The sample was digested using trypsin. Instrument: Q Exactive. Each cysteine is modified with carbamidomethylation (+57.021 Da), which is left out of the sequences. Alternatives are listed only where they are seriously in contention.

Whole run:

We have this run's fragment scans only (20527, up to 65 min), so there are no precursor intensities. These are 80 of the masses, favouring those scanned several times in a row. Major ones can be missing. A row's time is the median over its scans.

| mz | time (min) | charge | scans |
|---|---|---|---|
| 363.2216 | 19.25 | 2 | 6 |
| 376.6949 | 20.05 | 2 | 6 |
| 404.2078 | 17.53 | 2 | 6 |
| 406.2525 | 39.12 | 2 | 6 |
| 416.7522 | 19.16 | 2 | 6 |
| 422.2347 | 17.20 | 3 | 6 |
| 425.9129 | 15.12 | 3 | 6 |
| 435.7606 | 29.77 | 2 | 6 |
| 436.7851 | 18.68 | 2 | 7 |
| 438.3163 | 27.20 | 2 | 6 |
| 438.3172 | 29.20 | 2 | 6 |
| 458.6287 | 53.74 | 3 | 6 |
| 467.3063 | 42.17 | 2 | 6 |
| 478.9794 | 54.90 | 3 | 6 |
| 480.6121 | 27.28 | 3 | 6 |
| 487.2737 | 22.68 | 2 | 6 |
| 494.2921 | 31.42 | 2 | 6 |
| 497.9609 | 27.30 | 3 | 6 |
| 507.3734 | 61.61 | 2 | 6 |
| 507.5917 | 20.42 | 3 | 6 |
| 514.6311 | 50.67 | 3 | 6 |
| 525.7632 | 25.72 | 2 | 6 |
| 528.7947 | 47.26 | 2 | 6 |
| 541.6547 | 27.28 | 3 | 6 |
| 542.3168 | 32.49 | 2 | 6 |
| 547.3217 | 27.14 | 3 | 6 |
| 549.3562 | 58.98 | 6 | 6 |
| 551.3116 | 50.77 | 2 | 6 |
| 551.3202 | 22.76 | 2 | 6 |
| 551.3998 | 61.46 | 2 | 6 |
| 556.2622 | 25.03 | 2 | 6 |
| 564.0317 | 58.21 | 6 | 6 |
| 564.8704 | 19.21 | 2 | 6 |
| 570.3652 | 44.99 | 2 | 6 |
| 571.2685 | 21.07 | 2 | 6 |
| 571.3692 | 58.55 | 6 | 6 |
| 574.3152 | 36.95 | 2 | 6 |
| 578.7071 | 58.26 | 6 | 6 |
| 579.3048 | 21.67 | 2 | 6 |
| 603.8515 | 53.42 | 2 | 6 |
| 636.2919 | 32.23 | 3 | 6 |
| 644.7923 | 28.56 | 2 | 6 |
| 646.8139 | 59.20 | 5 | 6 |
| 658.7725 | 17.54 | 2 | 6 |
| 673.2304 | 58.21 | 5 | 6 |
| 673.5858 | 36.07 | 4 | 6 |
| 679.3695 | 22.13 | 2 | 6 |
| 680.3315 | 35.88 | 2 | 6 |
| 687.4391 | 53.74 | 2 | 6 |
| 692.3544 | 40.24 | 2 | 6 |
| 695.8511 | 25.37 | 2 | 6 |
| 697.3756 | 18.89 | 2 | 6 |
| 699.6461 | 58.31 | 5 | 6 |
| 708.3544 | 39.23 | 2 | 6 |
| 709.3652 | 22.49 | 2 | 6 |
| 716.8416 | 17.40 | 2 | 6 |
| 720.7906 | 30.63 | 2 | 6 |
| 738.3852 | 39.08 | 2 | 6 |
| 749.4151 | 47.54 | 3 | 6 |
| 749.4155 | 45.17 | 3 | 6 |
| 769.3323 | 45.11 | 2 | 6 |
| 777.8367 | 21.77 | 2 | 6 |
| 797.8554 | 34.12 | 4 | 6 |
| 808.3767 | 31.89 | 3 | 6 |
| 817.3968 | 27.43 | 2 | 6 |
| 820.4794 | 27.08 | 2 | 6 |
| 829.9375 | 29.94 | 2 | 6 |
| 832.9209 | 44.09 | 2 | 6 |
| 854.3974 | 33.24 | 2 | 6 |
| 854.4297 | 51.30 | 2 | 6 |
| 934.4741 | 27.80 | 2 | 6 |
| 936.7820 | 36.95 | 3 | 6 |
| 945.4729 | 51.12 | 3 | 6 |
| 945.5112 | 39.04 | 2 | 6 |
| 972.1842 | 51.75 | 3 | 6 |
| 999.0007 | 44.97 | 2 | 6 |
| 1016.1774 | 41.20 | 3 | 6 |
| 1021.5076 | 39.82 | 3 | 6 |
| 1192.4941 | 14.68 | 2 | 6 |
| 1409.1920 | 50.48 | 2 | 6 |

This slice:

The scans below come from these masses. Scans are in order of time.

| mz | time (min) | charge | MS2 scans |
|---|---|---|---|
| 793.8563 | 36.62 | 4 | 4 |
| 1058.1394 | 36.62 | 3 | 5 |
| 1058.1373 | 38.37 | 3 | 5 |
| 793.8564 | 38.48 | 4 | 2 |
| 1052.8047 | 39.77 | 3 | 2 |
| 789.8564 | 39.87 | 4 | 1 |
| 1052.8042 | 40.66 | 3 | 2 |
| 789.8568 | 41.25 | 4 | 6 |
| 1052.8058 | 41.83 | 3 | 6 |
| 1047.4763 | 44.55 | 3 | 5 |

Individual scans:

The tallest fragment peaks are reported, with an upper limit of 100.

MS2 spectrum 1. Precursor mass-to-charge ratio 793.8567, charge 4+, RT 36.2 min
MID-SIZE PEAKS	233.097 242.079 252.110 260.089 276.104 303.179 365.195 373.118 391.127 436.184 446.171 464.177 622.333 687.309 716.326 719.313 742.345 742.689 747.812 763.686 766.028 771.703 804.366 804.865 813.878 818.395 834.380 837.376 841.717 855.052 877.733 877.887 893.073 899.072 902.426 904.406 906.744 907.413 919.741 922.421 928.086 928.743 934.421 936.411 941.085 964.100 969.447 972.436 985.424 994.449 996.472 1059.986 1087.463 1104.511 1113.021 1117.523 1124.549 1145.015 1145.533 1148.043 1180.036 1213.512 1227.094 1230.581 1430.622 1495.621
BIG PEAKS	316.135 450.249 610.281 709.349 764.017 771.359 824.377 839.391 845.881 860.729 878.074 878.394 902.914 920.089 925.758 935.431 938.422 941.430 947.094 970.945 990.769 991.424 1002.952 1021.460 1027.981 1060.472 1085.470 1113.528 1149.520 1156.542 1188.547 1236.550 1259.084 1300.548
Matches:
1) TTMGSDGFSGLNHIM[+15.9949]IGHSQM[+15.9949]NDVCFQR	0.99
Fragment matches: 242.079 [internal GSD-H2O]; 260.089 [internal GSD]; 276.104 [internal MGS]; 303.179 [y2]; 316.135 [b3-H2O]; 365.195 [internal LNH]; 450.249 [y3]; 610.281 [y4]; 687.309 [y11-CH4SO++]; 709.349 [y5]; 719.313 [y11++]; 747.812 [y12++]; 763.686 [y19+++]; 764.017 [y19+++ 13C]; 804.366 [y13++]; 804.865 [y13++ 13C]; 824.377 [y6]; 841.717 [y21+++]; 845.881 [y14-CH4SO++]; 855.052 [b24+++]; 860.729 [y22+++]; 877.887 [y14++]; 899.072 [y23+++]; 902.426 [y15-CH4SO++]; 928.086 [y24+++]; 934.421 [y15++]; 938.422 [y7]; 947.094 [y25+++]; 990.769 [y26+++]; 994.449 [y16-NH3++]; 1002.952 [y16++]; 1021.460 [y8-CH4SO]; 1027.981 [y17-CH4SO++]; 1059.986 [y17++]; 1085.470 [y8]; 1113.021 [y19-CH4SO++]; 1113.528 [y19-CH4SO++ 13C]; 1145.015 [y19++]; 1149.520 [y9-CH4SO]; 1156.542 [y20-CH4SO++]; 1180.036 [y20-NH3++]; 1188.547 [y20++]; 1213.512 [y9]; 1236.550 [y10-CH4SO]; 1300.548 [y10]

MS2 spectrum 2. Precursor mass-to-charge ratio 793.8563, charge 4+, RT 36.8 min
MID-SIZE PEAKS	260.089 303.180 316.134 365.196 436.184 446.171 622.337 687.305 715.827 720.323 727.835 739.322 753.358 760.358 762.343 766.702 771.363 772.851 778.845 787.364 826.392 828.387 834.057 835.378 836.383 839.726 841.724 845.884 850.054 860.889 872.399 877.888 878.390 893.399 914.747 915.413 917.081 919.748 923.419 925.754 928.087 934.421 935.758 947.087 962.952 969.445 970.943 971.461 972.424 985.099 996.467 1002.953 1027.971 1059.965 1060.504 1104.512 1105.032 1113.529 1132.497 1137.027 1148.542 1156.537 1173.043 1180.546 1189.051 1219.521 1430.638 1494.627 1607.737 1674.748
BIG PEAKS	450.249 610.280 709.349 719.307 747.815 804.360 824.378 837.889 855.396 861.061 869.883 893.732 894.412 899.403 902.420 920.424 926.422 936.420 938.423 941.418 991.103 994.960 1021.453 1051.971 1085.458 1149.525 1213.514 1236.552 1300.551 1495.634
The same precursor as scan 1. A modification may sit on another residue here, which would move the fragments between the two sites. Recurring here: that scan's y6, y7, y8, y9, y10, y11++, y12++ and y13++.
Matches:
1) TTM[+15.9949]GSDGFSGLNHIMIGHSQM[+15.9949]NDVCFQR	0.95
2) TTMGSDGFSGLNHIM[+15.9949]IGHSQM[+15.9949]NDVCFQR	0.05
The peaks do not settle the modification site.
Fragment matches under the best match: 260.089 [internal GSD]; 303.180 [y2]; 365.196 [internal LNH]; 450.249 [y3]; 610.280 [y4]; 687.305 [y11-CH4SO++]; 709.349 [y5]; 719.307 [y11++]; 747.815 [y12++]; 787.364 [y20+++]; 804.360 [y13++]; 824.378 [y6]; 836.383 [y21+++]; 855.396 [y22+++]; 869.883 [y14++]; 893.732 [y23+++]; 926.422 [y15++]; 938.423 [y7]; 962.952 [y16-CH4SO++]; 994.960 [y16++]; 1021.453 [y8-CH4SO]; 1051.971 [y17++]; 1085.458 [y8]; 1105.032 [y19-CH4SO++]; 1137.027 [y19++]; 1148.542 [y20-CH4SO++]; 1149.525 [y9-CH4SO]; 1180.546 [y20++]; 1213.514 [y9]; 1236.552 [y10-CH4SO]; 1300.551 [y10]; 1430.638 [y12-CH4SO]; 1494.627 [y12]; 1495.634 [y12 13C]; 1674.748 [y14-CH4SO]

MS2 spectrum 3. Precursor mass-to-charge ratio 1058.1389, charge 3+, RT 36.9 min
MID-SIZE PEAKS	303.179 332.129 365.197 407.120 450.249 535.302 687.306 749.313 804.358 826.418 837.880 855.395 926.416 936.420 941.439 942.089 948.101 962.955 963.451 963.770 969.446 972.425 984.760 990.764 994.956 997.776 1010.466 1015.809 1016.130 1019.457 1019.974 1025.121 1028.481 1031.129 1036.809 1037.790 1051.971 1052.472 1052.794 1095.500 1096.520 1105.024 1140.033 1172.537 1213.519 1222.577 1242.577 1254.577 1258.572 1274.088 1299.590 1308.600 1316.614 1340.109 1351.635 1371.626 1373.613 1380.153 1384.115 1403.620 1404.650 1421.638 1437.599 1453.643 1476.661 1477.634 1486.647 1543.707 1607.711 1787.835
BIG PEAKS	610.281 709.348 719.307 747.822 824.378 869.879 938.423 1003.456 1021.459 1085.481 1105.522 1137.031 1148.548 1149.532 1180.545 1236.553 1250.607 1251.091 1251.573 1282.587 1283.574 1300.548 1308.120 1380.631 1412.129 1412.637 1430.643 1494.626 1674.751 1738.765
The same neutral mass as scan 2, at another charge and at about the same time. Shared peaks include scan 2's y12++, y13++, y14++, y15++, y16++, y17++, y19++ and y20++.
Matches:
1) TTM[+15.9949]GSDGFSGLNHIMIGHSQM[+15.9949]NDVCFQR	0.99
Fragment matches: 303.179 [y2]; 332.129 [b3-H2O]; 365.197 [internal LNH]; 450.249 [y3]; 610.281 [y4]; 687.306 [y11-CH4SO++]; 709.348 [y5]; 719.307 [y11++]; 747.822 [y12++]; 749.313 [b8-CH4SO]; 804.358 [y13++]; 824.378 [y6]; 837.880 [y14-CH4SO++]; 869.879 [y14++]; 926.416 [y15++]; 938.423 [y7]; 962.955 [y16-CH4SO++]; 963.451 [y16-CH4SO++ 13C]; 990.764 [y26+++]; 994.956 [y16++]; 1019.974 [y17-CH4SO++]; 1021.459 [y8-CH4SO]; 1051.971 [y17++]; 1052.472 [p-NH3+++]; 1105.024 [y19-CH4SO++]; 1105.522 [y19-CH4SO++ 13C]; 1137.031 [y19++]; 1148.548 [y20-CH4SO++]; 1180.545 [y20++]; 1213.519 [y9]; 1236.553 [y10-CH4SO]; 1274.088 [y22-NH3++]; 1282.587 [y22++]; 1300.548 [y10]; 1340.109 [y23++]; 1373.613 [y11-CH4SO]; 1403.620 [y25-NH3++]; 1412.129 [y25++]; 1412.637 [y25++ 13C]; 1437.599 [y11]; 1476.661 [y26-H2O++]; 1494.626 [y12]; 1543.707 [y13-CH4SO]; 1607.711 [y13]; 1674.751 [y14-CH4SO]; 1738.765 [y14]; 1787.835 [y15-CH4SO]

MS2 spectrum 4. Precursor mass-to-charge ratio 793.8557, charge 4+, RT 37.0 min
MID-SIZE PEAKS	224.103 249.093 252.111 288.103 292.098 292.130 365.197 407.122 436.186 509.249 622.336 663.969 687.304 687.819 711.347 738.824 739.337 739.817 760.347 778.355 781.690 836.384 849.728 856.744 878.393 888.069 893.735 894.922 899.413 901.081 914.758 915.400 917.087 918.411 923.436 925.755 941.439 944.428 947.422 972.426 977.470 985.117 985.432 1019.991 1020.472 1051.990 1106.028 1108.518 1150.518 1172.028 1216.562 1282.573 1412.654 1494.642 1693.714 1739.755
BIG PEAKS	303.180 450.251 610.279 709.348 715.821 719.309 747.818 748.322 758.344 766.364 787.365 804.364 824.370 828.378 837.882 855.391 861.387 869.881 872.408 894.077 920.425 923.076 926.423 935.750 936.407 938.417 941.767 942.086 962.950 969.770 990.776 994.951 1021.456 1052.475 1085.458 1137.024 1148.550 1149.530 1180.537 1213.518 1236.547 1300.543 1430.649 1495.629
Same neutral mass as scan 3, at another charge and at about the same time. Recurring here: that scan's y14++, y15++, y16++, y17++, y19++, y20++, y22++ and y26+++.
Matches:
1) TTM[+15.9949]GSDGFSGLNHIMIGHSQM[+15.9949]NDVCFQR	0.99
Fragment matches: 249.093 [internal TM[+15.9949]]; 252.111 [internal NH]; 292.098 [internal M[+15.9949]GS]; 292.130 [internal GFS]; 303.180 [y2]; 365.197 [internal LNH]; 407.122 [internal M[+15.9949]GSD]; 450.251 [y3]; 610.279 [y4]; 687.304 [y11-CH4SO++]; 709.348 [y5]; 715.821 [y12-CH4SO++]; 719.309 [y11++]; 738.824 [y12-H2O++]; 739.337 [y18+++]; 747.818 [y12++]; 748.322 [y12++ 13C]; 758.344 [y19+++]; 787.365 [y20+++]; 804.364 [y13++]; 824.370 [y6]; 836.384 [y21+++]; 837.882 [y14-CH4SO++]; 855.391 [y22+++]; 869.881 [y14++]; 893.735 [y23+++]; 894.077 [y23+++ 13C]; 926.423 [y15++]; 938.417 [y7]; 941.767 [y25+++]; 962.950 [y16-CH4SO++]; 990.776 [y26+++]; 994.951 [y16++]; 1021.456 [y8-CH4SO]; 1051.990 [y17++]; 1085.458 [y8]; 1108.518 [y18++]; 1137.024 [y19++]; 1148.550 [y20-CH4SO++]; 1172.028 [y20-NH3++]; 1180.537 [y20++]; 1213.518 [y9]; 1236.547 [y10-CH4SO]; 1282.573 [y22++]; 1300.543 [y10]; 1494.642 [y12]

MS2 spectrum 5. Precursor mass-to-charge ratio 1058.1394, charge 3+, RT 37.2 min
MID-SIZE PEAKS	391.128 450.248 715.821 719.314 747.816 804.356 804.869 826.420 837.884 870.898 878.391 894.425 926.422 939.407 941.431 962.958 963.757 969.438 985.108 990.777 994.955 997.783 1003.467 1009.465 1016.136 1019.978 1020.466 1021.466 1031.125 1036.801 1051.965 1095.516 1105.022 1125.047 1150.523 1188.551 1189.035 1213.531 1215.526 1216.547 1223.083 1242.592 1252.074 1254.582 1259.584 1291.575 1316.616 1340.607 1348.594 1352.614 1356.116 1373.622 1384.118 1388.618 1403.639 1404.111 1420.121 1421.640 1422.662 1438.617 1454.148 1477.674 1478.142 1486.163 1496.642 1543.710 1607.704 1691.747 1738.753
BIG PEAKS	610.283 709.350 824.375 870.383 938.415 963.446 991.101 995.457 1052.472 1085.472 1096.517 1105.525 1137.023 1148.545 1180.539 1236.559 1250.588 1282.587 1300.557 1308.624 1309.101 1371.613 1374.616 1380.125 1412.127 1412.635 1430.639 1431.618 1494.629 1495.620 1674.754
The same neutral mass as scan 2, in a different charge state and at about the same time. Recurring here: that scan's y12, y12++, y13++, y15++, y16++, y17++, y19++ and y20++.
Matches:
1) TTM[+15.9949]GSDGFSGLNHIMIGHSQM[+15.9949]NDVCFQR	0.99
Fragment matches: 450.248 [y3]; 610.283 [y4]; 709.350 [y5]; 715.821 [y12-CH4SO++]; 719.314 [y11++]; 747.816 [y12++]; 804.356 [y13++]; 824.375 [y6]; 894.425 [y15-CH4SO++]; 926.422 [y15++]; 938.415 [y7]; 962.958 [y16-CH4SO++]; 994.955 [y16++]; 995.457 [y16++ 13C]; 1019.978 [y17-CH4SO++]; 1036.801 [p-CH4SO+++]; 1051.965 [y17++]; 1052.472 [p-NH3+++]; 1105.022 [y19-CH4SO++]; 1105.525 [y19-CH4SO++ 13C]; 1137.023 [y19++]; 1148.545 [y20-CH4SO++]; 1180.539 [y20++]; 1213.531 [y9]; 1250.588 [y22-CH4SO++]; 1282.587 [y22++]; 1300.557 [y10]; 1374.616 [y24-H2O++]; 1380.125 [y25-CH4SO++]; 1412.127 [y25++]; 1412.635 [y25++ 13C]; 1494.629 [y12]; 1495.620 [y12 13C]; 1543.710 [y13-CH4SO]; 1607.704 [y13]; 1674.754 [y14-CH4SO]; 1738.753 [y14]

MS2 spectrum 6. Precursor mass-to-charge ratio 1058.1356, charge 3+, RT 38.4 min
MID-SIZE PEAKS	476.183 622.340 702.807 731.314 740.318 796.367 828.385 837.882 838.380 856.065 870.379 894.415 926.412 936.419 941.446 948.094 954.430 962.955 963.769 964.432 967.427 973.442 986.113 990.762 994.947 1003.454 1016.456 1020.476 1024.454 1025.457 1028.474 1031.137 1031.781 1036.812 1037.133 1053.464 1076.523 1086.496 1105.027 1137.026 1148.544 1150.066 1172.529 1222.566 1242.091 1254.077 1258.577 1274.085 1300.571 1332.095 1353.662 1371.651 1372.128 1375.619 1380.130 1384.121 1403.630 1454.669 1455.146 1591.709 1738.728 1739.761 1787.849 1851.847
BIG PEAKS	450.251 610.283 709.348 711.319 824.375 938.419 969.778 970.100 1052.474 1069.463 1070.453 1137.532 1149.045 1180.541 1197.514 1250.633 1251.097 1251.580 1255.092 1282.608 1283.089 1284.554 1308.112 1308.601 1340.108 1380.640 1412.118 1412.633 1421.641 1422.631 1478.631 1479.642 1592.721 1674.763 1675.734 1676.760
Same neutral mass as scan 4, at another charge. A modification may sit on another residue here, which would move the fragments between the two sites. Shared peaks include that scan's y5, y6, y7, y15++, y16++, y19++, y20++ and y26+++.
Matches:
1) TTM[+15.9949]GSDGFSGLNHIM[+15.9949]IGHSQMNDVCFQR	0.99
Fragment matches: 450.251 [y3]; 476.183 [b5-H2O]; 610.283 [y4]; 709.348 [y5]; 711.319 [y11++]; 731.314 [y12-NH3++]; 796.367 [y13++]; 824.375 [y6]; 926.412 [y15++]; 936.419 [b18-NH3++]; 938.419 [y7]; 962.955 [y16-CH4SO++]; 990.762 [y26+++]; 994.947 [y16++]; 1024.454 [y27+++]; 1052.474 [b20++]; 1069.463 [y8]; 1070.453 [b11]; 1105.027 [y19-CH4SO++]; 1137.026 [y19++]; 1137.532 [y19++ 13C]; 1148.544 [y20-CH4SO++]; 1149.045 [y20-CH4SO++ 13C]; 1180.541 [y20++]; 1197.514 [y9]; 1254.077 [y21++]; 1274.085 [y22-NH3++]; 1282.608 [y22++]; 1284.554 [y10]; 1308.112 [y23-CH4SO++]; 1340.108 [y23++]; 1380.130 [y25-CH4SO++]; 1380.640 [y25-CH4SO++ 13C]; 1403.630 [y25-NH3++]; 1412.118 [y25++]; 1478.631 [y12]; 1479.642 [y12 13C]; 1591.709 [y13]; 1592.721 [y13 13C]; 1674.763 [y14-CH4SO]; 1676.760 [b16-H2O]; 1738.728 [y14]; 1787.849 [y15-CH4SO]; 1851.847 [y15]

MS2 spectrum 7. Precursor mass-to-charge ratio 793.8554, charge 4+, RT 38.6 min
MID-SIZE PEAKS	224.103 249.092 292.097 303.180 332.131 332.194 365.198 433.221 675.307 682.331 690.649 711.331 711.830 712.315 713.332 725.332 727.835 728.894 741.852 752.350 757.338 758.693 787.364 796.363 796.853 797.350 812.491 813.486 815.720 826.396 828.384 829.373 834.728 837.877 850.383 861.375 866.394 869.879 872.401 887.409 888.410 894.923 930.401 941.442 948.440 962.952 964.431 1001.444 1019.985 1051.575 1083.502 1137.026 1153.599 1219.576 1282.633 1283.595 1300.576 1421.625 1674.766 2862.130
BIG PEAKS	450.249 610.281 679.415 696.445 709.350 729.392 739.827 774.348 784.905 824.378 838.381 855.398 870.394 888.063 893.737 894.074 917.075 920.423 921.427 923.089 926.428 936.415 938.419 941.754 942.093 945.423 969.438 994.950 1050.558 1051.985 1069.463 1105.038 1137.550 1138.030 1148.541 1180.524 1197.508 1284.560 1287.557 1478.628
The same precursor as scan 4, but 2 min later. A modification may sit on another residue here, which would move the fragments between the two sites. The peaks in common include that scan's y16++, y17++, y19++, y20++, y20+++, y22+++, y23+++ and y25+++.
Matches:
1) TTM[+15.9949]GSDGFSGLNHIM[+15.9949]IGHSQMNDVCFQR	0.99
Fragment matches: 292.097 [internal M[+15.9949]GS]; 303.180 [y2]; 332.131 [b3-H2O]; 365.198 [internal LNH]; 433.221 [y3-NH3]; 450.249 [y3]; 610.281 [y4]; 709.350 [y5]; 739.827 [y12++]; 787.364 [y20+++]; 796.363 [y13++]; 824.378 [y6]; 855.398 [y22+++]; 861.375 [y14-NH3++]; 869.879 [y14++]; 893.737 [y23+++]; 894.074 [y23+++ 13C]; 920.423 [y7-H2O]; 926.428 [y15++]; 936.415 [b18-NH3++]; 938.419 [y7]; 941.754 [y25+++]; 942.093 [y25+++ 13C]; 962.952 [y16-CH4SO++]; 994.950 [y16++]; 1051.985 [y17++]; 1069.463 [y8]; 1105.038 [y19-CH4SO++]; 1137.026 [y19++]; 1148.541 [y20-CH4SO++]; 1180.524 [y20++]; 1197.508 [y9]; 1284.560 [y10]; 1421.625 [y11]; 1478.628 [y12]; 1674.766 [y14-CH4SO]

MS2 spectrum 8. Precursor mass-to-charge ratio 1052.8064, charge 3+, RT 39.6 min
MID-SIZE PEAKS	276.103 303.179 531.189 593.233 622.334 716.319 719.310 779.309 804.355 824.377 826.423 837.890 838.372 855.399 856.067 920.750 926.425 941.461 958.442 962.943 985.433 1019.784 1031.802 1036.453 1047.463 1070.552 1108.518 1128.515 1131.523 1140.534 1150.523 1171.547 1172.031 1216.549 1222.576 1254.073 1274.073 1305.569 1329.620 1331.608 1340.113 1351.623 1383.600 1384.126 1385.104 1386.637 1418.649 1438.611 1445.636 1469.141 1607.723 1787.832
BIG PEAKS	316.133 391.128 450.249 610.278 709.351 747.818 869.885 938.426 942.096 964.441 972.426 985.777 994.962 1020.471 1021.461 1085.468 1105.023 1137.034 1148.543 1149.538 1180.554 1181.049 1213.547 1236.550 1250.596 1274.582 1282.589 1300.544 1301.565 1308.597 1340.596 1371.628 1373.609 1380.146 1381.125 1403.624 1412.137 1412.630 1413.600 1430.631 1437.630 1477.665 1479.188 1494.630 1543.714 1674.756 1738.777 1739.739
Compared with scan 6, this peptide measures about 15.99 Da lighter. Recurring here: that scan's y15++, y16++, y19++, y20++, y21++, y22++, y23++ and y25++.
Matches:
1) TTMGSDGFSGLNHIMIGHSQM[+15.9949]NDVCFQR	0.99
Fragment matches: 276.103 [internal MGS]; 303.179 [y2]; 316.133 [b3-H2O]; 450.249 [y3]; 593.233 [b6]; 610.278 [y4]; 709.351 [y5]; 719.310 [y11++]; 747.818 [y12++]; 779.309 [b8-H2O]; 804.355 [y13++]; 824.377 [y6]; 837.890 [y14-CH4SO++]; 869.885 [y14++]; 926.425 [y15++]; 938.426 [y7]; 972.426 [b19++]; 994.962 [y16++]; 1021.461 [y8-CH4SO]; 1036.453 [b20++]; 1085.468 [y8]; 1108.518 [y18++]; 1128.515 [y19-NH3++]; 1137.034 [y19++]; 1148.543 [y20-CH4SO++]; 1171.547 [y20-H2O++]; 1172.031 [y20-NH3++]; 1180.554 [y20++]; 1181.049 [y20++ 13C]; 1236.550 [y10-CH4SO]; 1250.596 [y22-CH4SO++]; 1254.073 [y21++]; 1274.073 [b24++]; 1274.582 [b24++ 13C]; 1282.589 [y22++]; 1300.544 [y10]; 1305.569 [b13]; 1331.608 [y23-NH3++]; 1340.113 [y23++]; 1351.623 [y24-CH4SO++]; 1373.609 [y11-CH4SO]; 1383.600 [y24++]; 1403.624 [y25-NH3++]; 1412.137 [y25++]; 1412.630 [y25++ 13C]; 1418.649 [b14]; 1430.631 [y12-CH4SO]; 1437.630 [y11]; 1469.141 [y26-NH3++]; 1477.665 [y26++]; 1494.630 [y12]; 1543.714 [y13-CH4SO]; 1607.723 [y13]; 1674.756 [y14-CH4SO]; 1738.777 [y14]

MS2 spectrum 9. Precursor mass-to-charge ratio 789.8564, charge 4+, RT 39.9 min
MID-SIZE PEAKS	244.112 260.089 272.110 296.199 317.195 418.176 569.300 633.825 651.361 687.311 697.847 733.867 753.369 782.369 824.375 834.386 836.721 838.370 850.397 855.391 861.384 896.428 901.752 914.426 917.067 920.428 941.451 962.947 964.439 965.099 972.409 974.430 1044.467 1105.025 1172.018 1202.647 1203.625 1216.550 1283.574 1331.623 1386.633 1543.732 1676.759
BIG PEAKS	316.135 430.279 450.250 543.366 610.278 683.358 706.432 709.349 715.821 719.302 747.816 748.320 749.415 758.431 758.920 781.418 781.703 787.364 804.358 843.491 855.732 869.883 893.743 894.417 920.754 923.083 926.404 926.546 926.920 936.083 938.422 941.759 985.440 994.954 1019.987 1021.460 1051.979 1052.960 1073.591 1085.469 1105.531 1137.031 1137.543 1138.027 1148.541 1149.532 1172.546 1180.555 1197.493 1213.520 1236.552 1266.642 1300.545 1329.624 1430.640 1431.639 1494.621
Same neutral mass as scan 8, at another charge and at about the same time. The peaks in common include scan 8's y11++, y12, y12++, y13++, y14++, y16++, y19++ and y20++.
Matches:
1) TTMGSDGFSGLNHIMIGHSQM[+15.9949]NDVCFQR	0.99
Fragment matches: 260.089 [internal GSD]; 316.135 [b3-H2O]; 450.250 [y3]; 610.278 [y4]; 687.311 [y11-CH4SO++]; 709.349 [y5]; 715.821 [y12-CH4SO++]; 719.302 [y11++]; 747.816 [y12++]; 748.320 [y12++ 13C]; 787.364 [y20+++]; 804.358 [y13++]; 824.375 [y6]; 855.391 [y22+++]; 855.732 [y22+++ 13C]; 861.384 [y14-NH3++]; 869.883 [y14++]; 893.743 [y23+++]; 920.428 [b18-NH3++]; 938.422 [y7]; 941.759 [y25+++]; 985.440 [y26+++]; 994.954 [y16++]; 1021.460 [y8-CH4SO]; 1051.979 [y17++]; 1085.469 [y8]; 1105.025 [y19-CH4SO++]; 1105.531 [y19-CH4SO++ 13C]; 1137.031 [y19++]; 1137.543 [y19++ 13C]; 1148.541 [y20-CH4SO++]; 1172.018 [y20-NH3++]; 1180.555 [y20++]; 1213.520 [y9]; 1236.552 [y10-CH4SO]; 1300.545 [y10]; 1430.640 [y12-CH4SO]; 1431.639 [y12-CH4SO 13C]; 1494.621 [y12]

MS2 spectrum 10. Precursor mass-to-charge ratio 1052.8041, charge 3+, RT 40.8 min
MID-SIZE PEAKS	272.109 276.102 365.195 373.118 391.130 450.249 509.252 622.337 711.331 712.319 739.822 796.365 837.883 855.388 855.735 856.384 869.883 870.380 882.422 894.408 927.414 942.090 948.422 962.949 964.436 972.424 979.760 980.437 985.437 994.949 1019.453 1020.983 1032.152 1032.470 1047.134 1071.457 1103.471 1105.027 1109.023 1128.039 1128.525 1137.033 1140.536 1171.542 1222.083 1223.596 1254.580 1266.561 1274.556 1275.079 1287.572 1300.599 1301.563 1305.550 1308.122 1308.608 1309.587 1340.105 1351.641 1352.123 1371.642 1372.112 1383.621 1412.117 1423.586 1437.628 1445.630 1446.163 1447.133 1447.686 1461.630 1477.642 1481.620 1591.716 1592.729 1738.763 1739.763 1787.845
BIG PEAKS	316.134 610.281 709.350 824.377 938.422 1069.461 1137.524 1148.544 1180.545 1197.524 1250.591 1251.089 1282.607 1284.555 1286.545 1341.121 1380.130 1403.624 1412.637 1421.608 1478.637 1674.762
The same neutral mass as scan 9, at another charge. A modification may sit on another residue here, which would move the fragments between the two sites. Recurring here: scan 9's y5, y6, y7, y14++, y16++, y19++, y20++ and y26+++.
Matches:
1) TTMGSDGFSGLNHIM[+15.9949]IGHSQMNDVCFQR	0.99
Fragment matches: 276.102 [internal MGS]; 316.134 [b3-H2O]; 365.195 [internal LNH]; 391.130 [internal MGSD]; 450.249 [y3]; 610.281 [y4]; 709.350 [y5]; 739.822 [y12++]; 796.365 [y13++]; 824.377 [y6]; 837.883 [y14-CH4SO++]; 869.883 [y14++]; 870.380 [y14++ 13C]; 938.422 [y7]; 962.949 [y16-CH4SO++]; 980.437 [b19++]; 985.437 [y26+++]; 994.949 [y16++]; 1047.134 [p-NH3+++]; 1069.461 [y8]; 1105.027 [y19-CH4SO++]; 1128.525 [y19-NH3++]; 1137.033 [y19++]; 1148.544 [y20-CH4SO++]; 1171.542 [y20-H2O++]; 1180.545 [y20++]; 1197.524 [y9]; 1284.555 [y10]; 1305.550 [b13]; 1340.105 [y23++]; 1383.621 [y24++]; 1403.624 [y25-NH3++]; 1421.608 [y11]; 1477.642 [y26++]; 1478.637 [y12]; 1591.716 [y13]; 1592.729 [y13 13C]; 1674.762 [y14-CH4SO]; 1738.763 [y14]; 1739.763 [y14 13C]; 1787.845 [y15-CH4SO]

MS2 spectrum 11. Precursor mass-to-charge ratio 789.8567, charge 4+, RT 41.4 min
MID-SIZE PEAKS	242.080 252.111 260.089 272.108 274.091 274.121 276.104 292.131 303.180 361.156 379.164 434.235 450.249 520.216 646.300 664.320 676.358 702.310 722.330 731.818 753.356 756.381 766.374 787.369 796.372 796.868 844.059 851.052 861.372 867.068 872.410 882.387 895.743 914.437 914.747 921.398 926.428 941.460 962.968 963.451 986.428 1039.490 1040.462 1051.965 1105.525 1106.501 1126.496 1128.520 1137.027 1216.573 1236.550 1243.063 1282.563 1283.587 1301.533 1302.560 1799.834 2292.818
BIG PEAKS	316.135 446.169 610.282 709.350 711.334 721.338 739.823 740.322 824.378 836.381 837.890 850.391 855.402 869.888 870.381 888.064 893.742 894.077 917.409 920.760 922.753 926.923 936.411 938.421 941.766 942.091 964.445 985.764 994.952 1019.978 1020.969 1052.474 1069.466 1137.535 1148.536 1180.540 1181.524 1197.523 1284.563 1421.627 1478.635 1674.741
Same neutral mass as scan 8, in a different charge state, but 2 min later. A modification may sit on another residue here, which would move the fragments between the two sites. Recurring here: that scan's y5, y6, y7, y14++, y15++, y16++, y19++ and y20++.
Matches:
1) TTMGSDGFSGLNHIM[+15.9949]IGHSQMNDVCFQR	0.99
Fragment matches: 242.080 [internal GSD-H2O]; 252.111 [internal NH]; 260.089 [internal GSD]; 274.121 [internal GFS-H2O]; 276.104 [internal MGS]; 292.131 [internal GFS]; 303.180 [y2]; 316.135 [b3-H2O]; 450.249 [y3]; 610.282 [y4]; 702.310 [y11-H2O++]; 709.350 [y5]; 739.823 [y12++]; 740.322 [b21+++]; 787.369 [y20+++]; 796.372 [y13++]; 796.868 [y13++ 13C]; 824.378 [y6]; 836.381 [y21+++]; 837.890 [y14-CH4SO++]; 855.402 [y22+++]; 861.372 [y14-NH3++]; 869.888 [y14++]; 893.742 [y23+++]; 894.077 [y23+++ 13C]; 917.409 [y15-H2O++]; 921.398 [y7-NH3]; 922.753 [y24+++]; 926.428 [y15++]; 926.923 [y15++ 13C]; 938.421 [y7]; 941.766 [y25+++]; 986.428 [y16-NH3++]; 994.952 [y16++]; 1019.978 [y17-CH4SO++]; 1051.965 [y17++]; 1052.474 [y17++ 13C]; 1069.466 [y8]; 1128.520 [y19-NH3++]; 1137.027 [y19++]; 1137.535 [y19++ 13C]; 1180.540 [y20++]; 1197.523 [y9]; 1284.563 [y10]; 1421.627 [y11]; 1478.635 [y12]

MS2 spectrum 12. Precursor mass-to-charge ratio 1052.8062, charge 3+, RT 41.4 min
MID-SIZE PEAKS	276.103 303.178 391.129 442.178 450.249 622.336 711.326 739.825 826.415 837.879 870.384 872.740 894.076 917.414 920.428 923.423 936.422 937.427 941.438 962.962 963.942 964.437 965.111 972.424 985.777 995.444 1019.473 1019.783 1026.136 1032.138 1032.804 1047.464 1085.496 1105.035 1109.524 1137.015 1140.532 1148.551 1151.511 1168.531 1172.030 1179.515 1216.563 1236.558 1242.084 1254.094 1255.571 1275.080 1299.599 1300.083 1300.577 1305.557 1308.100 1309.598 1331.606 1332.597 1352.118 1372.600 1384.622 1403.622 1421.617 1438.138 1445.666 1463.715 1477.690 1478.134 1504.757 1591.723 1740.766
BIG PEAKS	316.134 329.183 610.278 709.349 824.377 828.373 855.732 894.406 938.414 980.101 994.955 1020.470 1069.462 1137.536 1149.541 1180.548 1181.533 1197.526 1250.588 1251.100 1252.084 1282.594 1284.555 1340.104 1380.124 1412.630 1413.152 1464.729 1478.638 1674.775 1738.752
The same neutral mass as scan 9, at another charge, but 2 min later. A modification may sit on another residue here, which would move the fragments between the two sites. Recurring here: that scan's y3, y4, y5, y6, y7, y16++ and y20++.
Matches:
1) TTMGSDGFSGLNHIM[+15.9949]IGHSQMNDVCFQR	0.99
Fragment matches: 276.103 [internal MGS]; 303.178 [y2]; 316.134 [b3-H2O]; 391.129 [internal MGSD]; 450.249 [y3]; 610.278 [y4]; 709.349 [y5]; 739.825 [y12++]; 824.377 [y6]; 917.414 [y15-H2O++]; 938.414 [y7]; 962.962 [y16-CH4SO++]; 994.955 [y16++]; 1069.462 [y8]; 1148.551 [y20-CH4SO++]; 1172.030 [y20-NH3++]; 1179.515 [y9-H2O]; 1180.548 [y20++]; 1197.526 [y9]; 1250.588 [y22-CH4SO++]; 1251.100 [y22-CH4SO++ 13C]; 1254.094 [y21++]; 1282.594 [y22++]; 1284.555 [y10]; 1305.557 [b13]; 1308.100 [y23-CH4SO++]; 1331.606 [y23-NH3++]; 1340.104 [y23++]; 1421.617 [y11]; 1478.638 [y12]; 1591.723 [y13]; 1738.752 [y14]

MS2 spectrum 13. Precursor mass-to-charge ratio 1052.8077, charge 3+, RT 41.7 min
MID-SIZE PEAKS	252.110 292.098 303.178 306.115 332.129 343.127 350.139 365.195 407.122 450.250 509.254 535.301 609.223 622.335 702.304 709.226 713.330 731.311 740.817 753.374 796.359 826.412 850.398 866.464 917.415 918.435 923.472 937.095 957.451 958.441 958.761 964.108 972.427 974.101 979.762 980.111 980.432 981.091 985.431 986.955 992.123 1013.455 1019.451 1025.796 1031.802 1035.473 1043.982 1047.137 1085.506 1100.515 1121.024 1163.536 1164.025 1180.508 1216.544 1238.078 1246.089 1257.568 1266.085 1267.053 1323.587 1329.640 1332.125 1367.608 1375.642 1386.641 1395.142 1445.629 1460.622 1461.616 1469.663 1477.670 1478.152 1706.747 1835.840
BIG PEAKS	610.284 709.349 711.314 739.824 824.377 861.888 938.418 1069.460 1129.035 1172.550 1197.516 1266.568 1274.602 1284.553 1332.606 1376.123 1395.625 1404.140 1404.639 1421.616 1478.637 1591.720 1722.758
The same neutral mass as scan 11, in a different charge state and at about the same time. A modification may sit on another residue here, which would move the fragments between the two sites. Shared peaks include scan 11's y7, y8, y9, y10, y11, y12, y12++ and y13++.
Matches:
1) TTM[+15.9949]GSDGFSGLNHIMIGHSQMNDVCFQR	0.99
Fragment matches: 252.110 [internal NH]; 292.098 [internal M[+15.9949]GS]; 303.178 [y2]; 306.115 [internal TM[+15.9949]G]; 332.129 [b3-H2O]; 350.139 [b3]; 365.195 [internal LNH]; 450.250 [y3]; 609.223 [b6]; 610.284 [y4]; 702.304 [y11-H2O++]; 709.349 [y5]; 711.314 [y11++]; 731.311 [y12-NH3++]; 739.824 [y12++]; 796.359 [y13++]; 824.377 [y6]; 861.888 [y14++]; 918.435 [y15++]; 938.418 [y7]; 980.432 [b19++]; 986.955 [y16++]; 1035.473 [b20-H2O++]; 1043.982 [y17++]; 1047.137 [p-NH3+++]; 1069.460 [y8]; 1100.515 [y18++]; 1129.035 [y19++]; 1163.536 [y20-H2O++]; 1164.025 [y20-NH3++]; 1172.550 [y20++]; 1180.508 [y9-NH3]; 1197.516 [y9]; 1246.089 [y21++]; 1266.085 [y22-NH3++]; 1266.568 [y10-H2O]; 1274.602 [y22++]; 1284.553 [y10]; 1323.587 [y23-NH3++]; 1332.125 [y23++]; 1375.642 [y24++]; 1395.142 [y25-H2O++]; 1395.625 [y25-NH3++]; 1404.140 [y25++]; 1404.639 [y25++ 13C]; 1421.616 [y11]; 1460.622 [y12-H2O]; 1461.616 [y12-NH3]; 1477.670 [y26++]; 1478.637 [y12]; 1591.720 [y13]; 1722.758 [y14]; 1835.840 [y15]

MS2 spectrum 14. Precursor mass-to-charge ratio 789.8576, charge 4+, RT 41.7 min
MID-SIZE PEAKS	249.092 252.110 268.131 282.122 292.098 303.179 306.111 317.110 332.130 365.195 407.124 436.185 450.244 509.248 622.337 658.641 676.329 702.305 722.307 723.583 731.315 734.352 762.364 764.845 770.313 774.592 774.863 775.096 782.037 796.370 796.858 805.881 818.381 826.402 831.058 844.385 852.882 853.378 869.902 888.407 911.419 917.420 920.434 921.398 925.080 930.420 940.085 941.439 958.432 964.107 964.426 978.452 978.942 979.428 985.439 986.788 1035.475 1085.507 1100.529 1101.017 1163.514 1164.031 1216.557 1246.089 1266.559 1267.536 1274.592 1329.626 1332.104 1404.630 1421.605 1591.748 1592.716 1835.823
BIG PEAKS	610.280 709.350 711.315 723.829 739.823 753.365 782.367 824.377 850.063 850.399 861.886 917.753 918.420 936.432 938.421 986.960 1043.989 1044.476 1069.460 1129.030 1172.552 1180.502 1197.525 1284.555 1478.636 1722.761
The same neutral mass as scan 13, in a different charge state and at about the same time. Recurring here: that scan's y16++, y17++, y18++, y19++, y20++, y21++, y22++ and y23++.
Matches:
1) TTM[+15.9949]GSDGFSGLNHIMIGHSQMNDVCFQR	0.99
Fragment matches: 249.092 [internal TM[+15.9949]]; 252.110 [internal NH]; 282.122 [internal GHS]; 292.098 [internal M[+15.9949]GS]; 303.179 [y2]; 317.110 [internal GSDG]; 332.130 [b3-H2O]; 365.195 [internal LNH]; 407.124 [internal M[+15.9949]GSD]; 450.244 [y3]; 610.280 [y4]; 702.305 [y11-H2O++]; 709.350 [y5]; 711.315 [y11++]; 731.315 [y12-NH3++]; 739.823 [y12++]; 782.037 [y20+++]; 782.367 [y20+++ 13C]; 796.370 [y13++]; 824.377 [y6]; 831.058 [y21+++]; 850.063 [y22+++]; 850.399 [y22+++ 13C]; 852.882 [y14-H2O++]; 853.378 [y14-NH3++]; 861.886 [y14++]; 888.407 [y23+++]; 917.420 [y24+++]; 917.753 [y24+++ 13C]; 918.420 [y15++]; 921.398 [y7-NH3]; 936.432 [y25+++]; 938.421 [y7]; 978.452 [y16-NH3++]; 985.439 [y26+++]; 986.960 [y16++]; 1035.475 [b20-H2O++]; 1043.989 [y17++]; 1044.476 [b20++]; 1069.460 [y8]; 1100.529 [y18++]; 1129.030 [y19++]; 1164.031 [y20-NH3++]; 1172.552 [y20++]; 1180.502 [y9-NH3]; 1197.525 [y9]; 1246.089 [y21++]; 1266.559 [y10-H2O]; 1267.536 [y10-NH3]; 1274.592 [y22++]; 1284.555 [y10]; 1332.104 [y23++]; 1421.605 [y11]; 1478.636 [y12]; 1722.761 [y14]; 1835.823 [y15]

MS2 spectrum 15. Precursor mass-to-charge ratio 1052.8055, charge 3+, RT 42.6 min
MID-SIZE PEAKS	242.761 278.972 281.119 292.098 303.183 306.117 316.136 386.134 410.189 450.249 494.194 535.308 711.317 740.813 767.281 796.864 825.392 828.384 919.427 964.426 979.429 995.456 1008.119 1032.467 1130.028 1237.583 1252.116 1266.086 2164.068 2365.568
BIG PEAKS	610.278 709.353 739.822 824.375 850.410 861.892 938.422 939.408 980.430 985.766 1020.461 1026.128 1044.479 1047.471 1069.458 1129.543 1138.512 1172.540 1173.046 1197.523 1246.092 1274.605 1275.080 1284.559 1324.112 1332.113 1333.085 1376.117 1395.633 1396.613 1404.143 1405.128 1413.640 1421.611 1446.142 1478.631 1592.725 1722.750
The same neutral mass as scan 9, in a different charge state, but 3 min later. A modification may sit on another residue here, which would move the fragments between the two sites. The peaks in common include that scan's y3, y4, y5, y6 and y7.
Matches:
1) TTM[+15.9949]GSDGFSGLNHIMIGHSQMNDVCFQR	0.99
Fragment matches: 292.098 [internal M[+15.9949]GS]; 303.183 [y2]; 306.117 [internal TM[+15.9949]G]; 450.249 [y3]; 494.194 [b5]; 610.278 [y4]; 709.353 [y5]; 711.317 [y11++]; 739.822 [y12++]; 824.375 [y6]; 861.892 [y14++]; 938.422 [y7]; 980.430 [b19++]; 1044.479 [b20++]; 1069.458 [y8]; 1172.540 [y20++]; 1173.046 [y20++ 13C]; 1197.523 [y9]; 1237.583 [y21-NH3++]; 1246.092 [y21++]; 1266.086 [y22-NH3++]; 1274.605 [y22++]; 1284.559 [y10]; 1332.113 [y23++]; 1395.633 [y25-NH3++]; 1404.143 [y25++]; 1421.611 [y11]; 1478.631 [y12]; 1722.750 [y14]

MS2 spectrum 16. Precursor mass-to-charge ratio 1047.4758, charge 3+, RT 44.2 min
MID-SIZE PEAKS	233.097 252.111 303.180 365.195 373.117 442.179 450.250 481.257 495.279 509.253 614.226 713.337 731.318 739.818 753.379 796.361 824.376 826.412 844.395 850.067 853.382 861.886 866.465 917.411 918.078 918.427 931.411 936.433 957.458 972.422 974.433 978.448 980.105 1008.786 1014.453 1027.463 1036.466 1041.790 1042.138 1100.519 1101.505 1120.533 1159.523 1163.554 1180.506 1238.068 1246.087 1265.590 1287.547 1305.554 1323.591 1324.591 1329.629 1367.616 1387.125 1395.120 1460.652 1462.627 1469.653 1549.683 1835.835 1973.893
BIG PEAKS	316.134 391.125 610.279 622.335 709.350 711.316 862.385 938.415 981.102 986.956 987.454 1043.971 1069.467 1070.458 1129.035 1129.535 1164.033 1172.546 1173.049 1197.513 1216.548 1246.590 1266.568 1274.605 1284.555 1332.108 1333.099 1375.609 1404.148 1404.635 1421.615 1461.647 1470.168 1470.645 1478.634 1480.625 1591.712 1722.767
Compared with scan 10, this peptide measures about 15.98 Da lighter. Shared peaks include that scan's y8, y9, y10, y11, y12, y12++, y13 and y13++. Moved by the same mass, divided by the ion's charge: scan 10's y14 to 1722.767, y14++ to 861.886, y16++ to 986.956, y19++ to 1129.035, y20++ to 1172.546.
Matches:
1) TTMGSDGFSGLNHIMIGHSQMNDVCFQR	0.99
Fragment matches: 233.097 [internal TM]; 252.111 [internal NH]; 303.180 [y2]; 316.134 [b3-H2O]; 365.195 [internal LNH]; 450.250 [y3]; 495.279 [internal HIMI]; 610.279 [y4]; 709.350 [y5]; 711.316 [y11++]; 731.318 [y12-NH3++]; 739.818 [y12++]; 796.361 [y13++]; 824.376 [y6]; 853.382 [y14-NH3++]; 861.886 [y14++]; 862.385 [y14++ 13C]; 918.427 [y15++]; 938.415 [y7]; 978.448 [y16-NH3++]; 980.105 [y26+++]; 986.956 [y16++]; 987.454 [y16++ 13C]; 1027.463 [b20-H2O++]; 1036.466 [b20++]; 1041.790 [p-NH3+++]; 1043.971 [y17++]; 1069.467 [y8]; 1100.519 [y18++]; 1120.533 [y19-NH3++]; 1129.035 [y19++]; 1129.535 [y19++ 13C]; 1163.554 [y20-H2O++]; 1164.033 [y20-NH3++]; 1172.546 [y20++]; 1173.049 [y20++ 13C]; 1180.506 [y9-NH3]; 1197.513 [y9]; 1216.548 [b23++]; 1246.087 [y21++]; 1246.590 [y21++ 13C]; 1265.590 [y22-H2O++]; 1274.605 [y22++]; 1284.555 [y10]; 1287.547 [b13-H2O]; 1305.554 [b13]; 1323.591 [y23-NH3++]; 1332.108 [y23++]; 1375.609 [y24++]; 1395.120 [y25-H2O++]; 1404.148 [y25++]; 1421.615 [y11]; 1460.652 [y26-H2O++]; 1469.653 [y26++]; 1478.634 [y12]; 1549.683 [b15]; 1591.712 [y13]; 1722.767 [y14]; 1835.835 [y15]

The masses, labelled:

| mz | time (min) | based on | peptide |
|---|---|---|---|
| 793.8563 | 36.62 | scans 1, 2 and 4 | TTM[+15.9949]GSDGFSGLNHIMIGHSQM[+15.9949]NDVCFQR |
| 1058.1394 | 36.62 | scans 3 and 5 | TTM[+15.9949]GSDGFSGLNHIMIGHSQM[+15.9949]NDVCFQR |
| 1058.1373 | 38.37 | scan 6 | TTM[+15.9949]GSDGFSGLNHIM[+15.9949]IGHSQMNDVCFQR |
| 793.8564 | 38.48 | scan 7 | TTM[+15.9949]GSDGFSGLNHIM[+15.9949]IGHSQMNDVCFQR |
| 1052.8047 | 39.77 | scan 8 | TTMGSDGFSGLNHIMIGHSQM[+15.9949]NDVCFQR |
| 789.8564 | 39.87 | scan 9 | TTMGSDGFSGLNHIMIGHSQM[+15.9949]NDVCFQR |
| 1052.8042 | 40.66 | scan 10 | TTMGSDGFSGLNHIM[+15.9949]IGHSQMNDVCFQR |
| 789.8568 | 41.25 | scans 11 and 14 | TTM[+15.9949]GSDGFSGLNHIMIGHSQMNDVCFQR |
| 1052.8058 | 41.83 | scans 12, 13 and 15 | TTM[+15.9949]GSDGFSGLNHIMIGHSQMNDVCFQR |
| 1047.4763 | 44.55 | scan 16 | TTMGSDGFSGLNHIMIGHSQMNDVCFQR |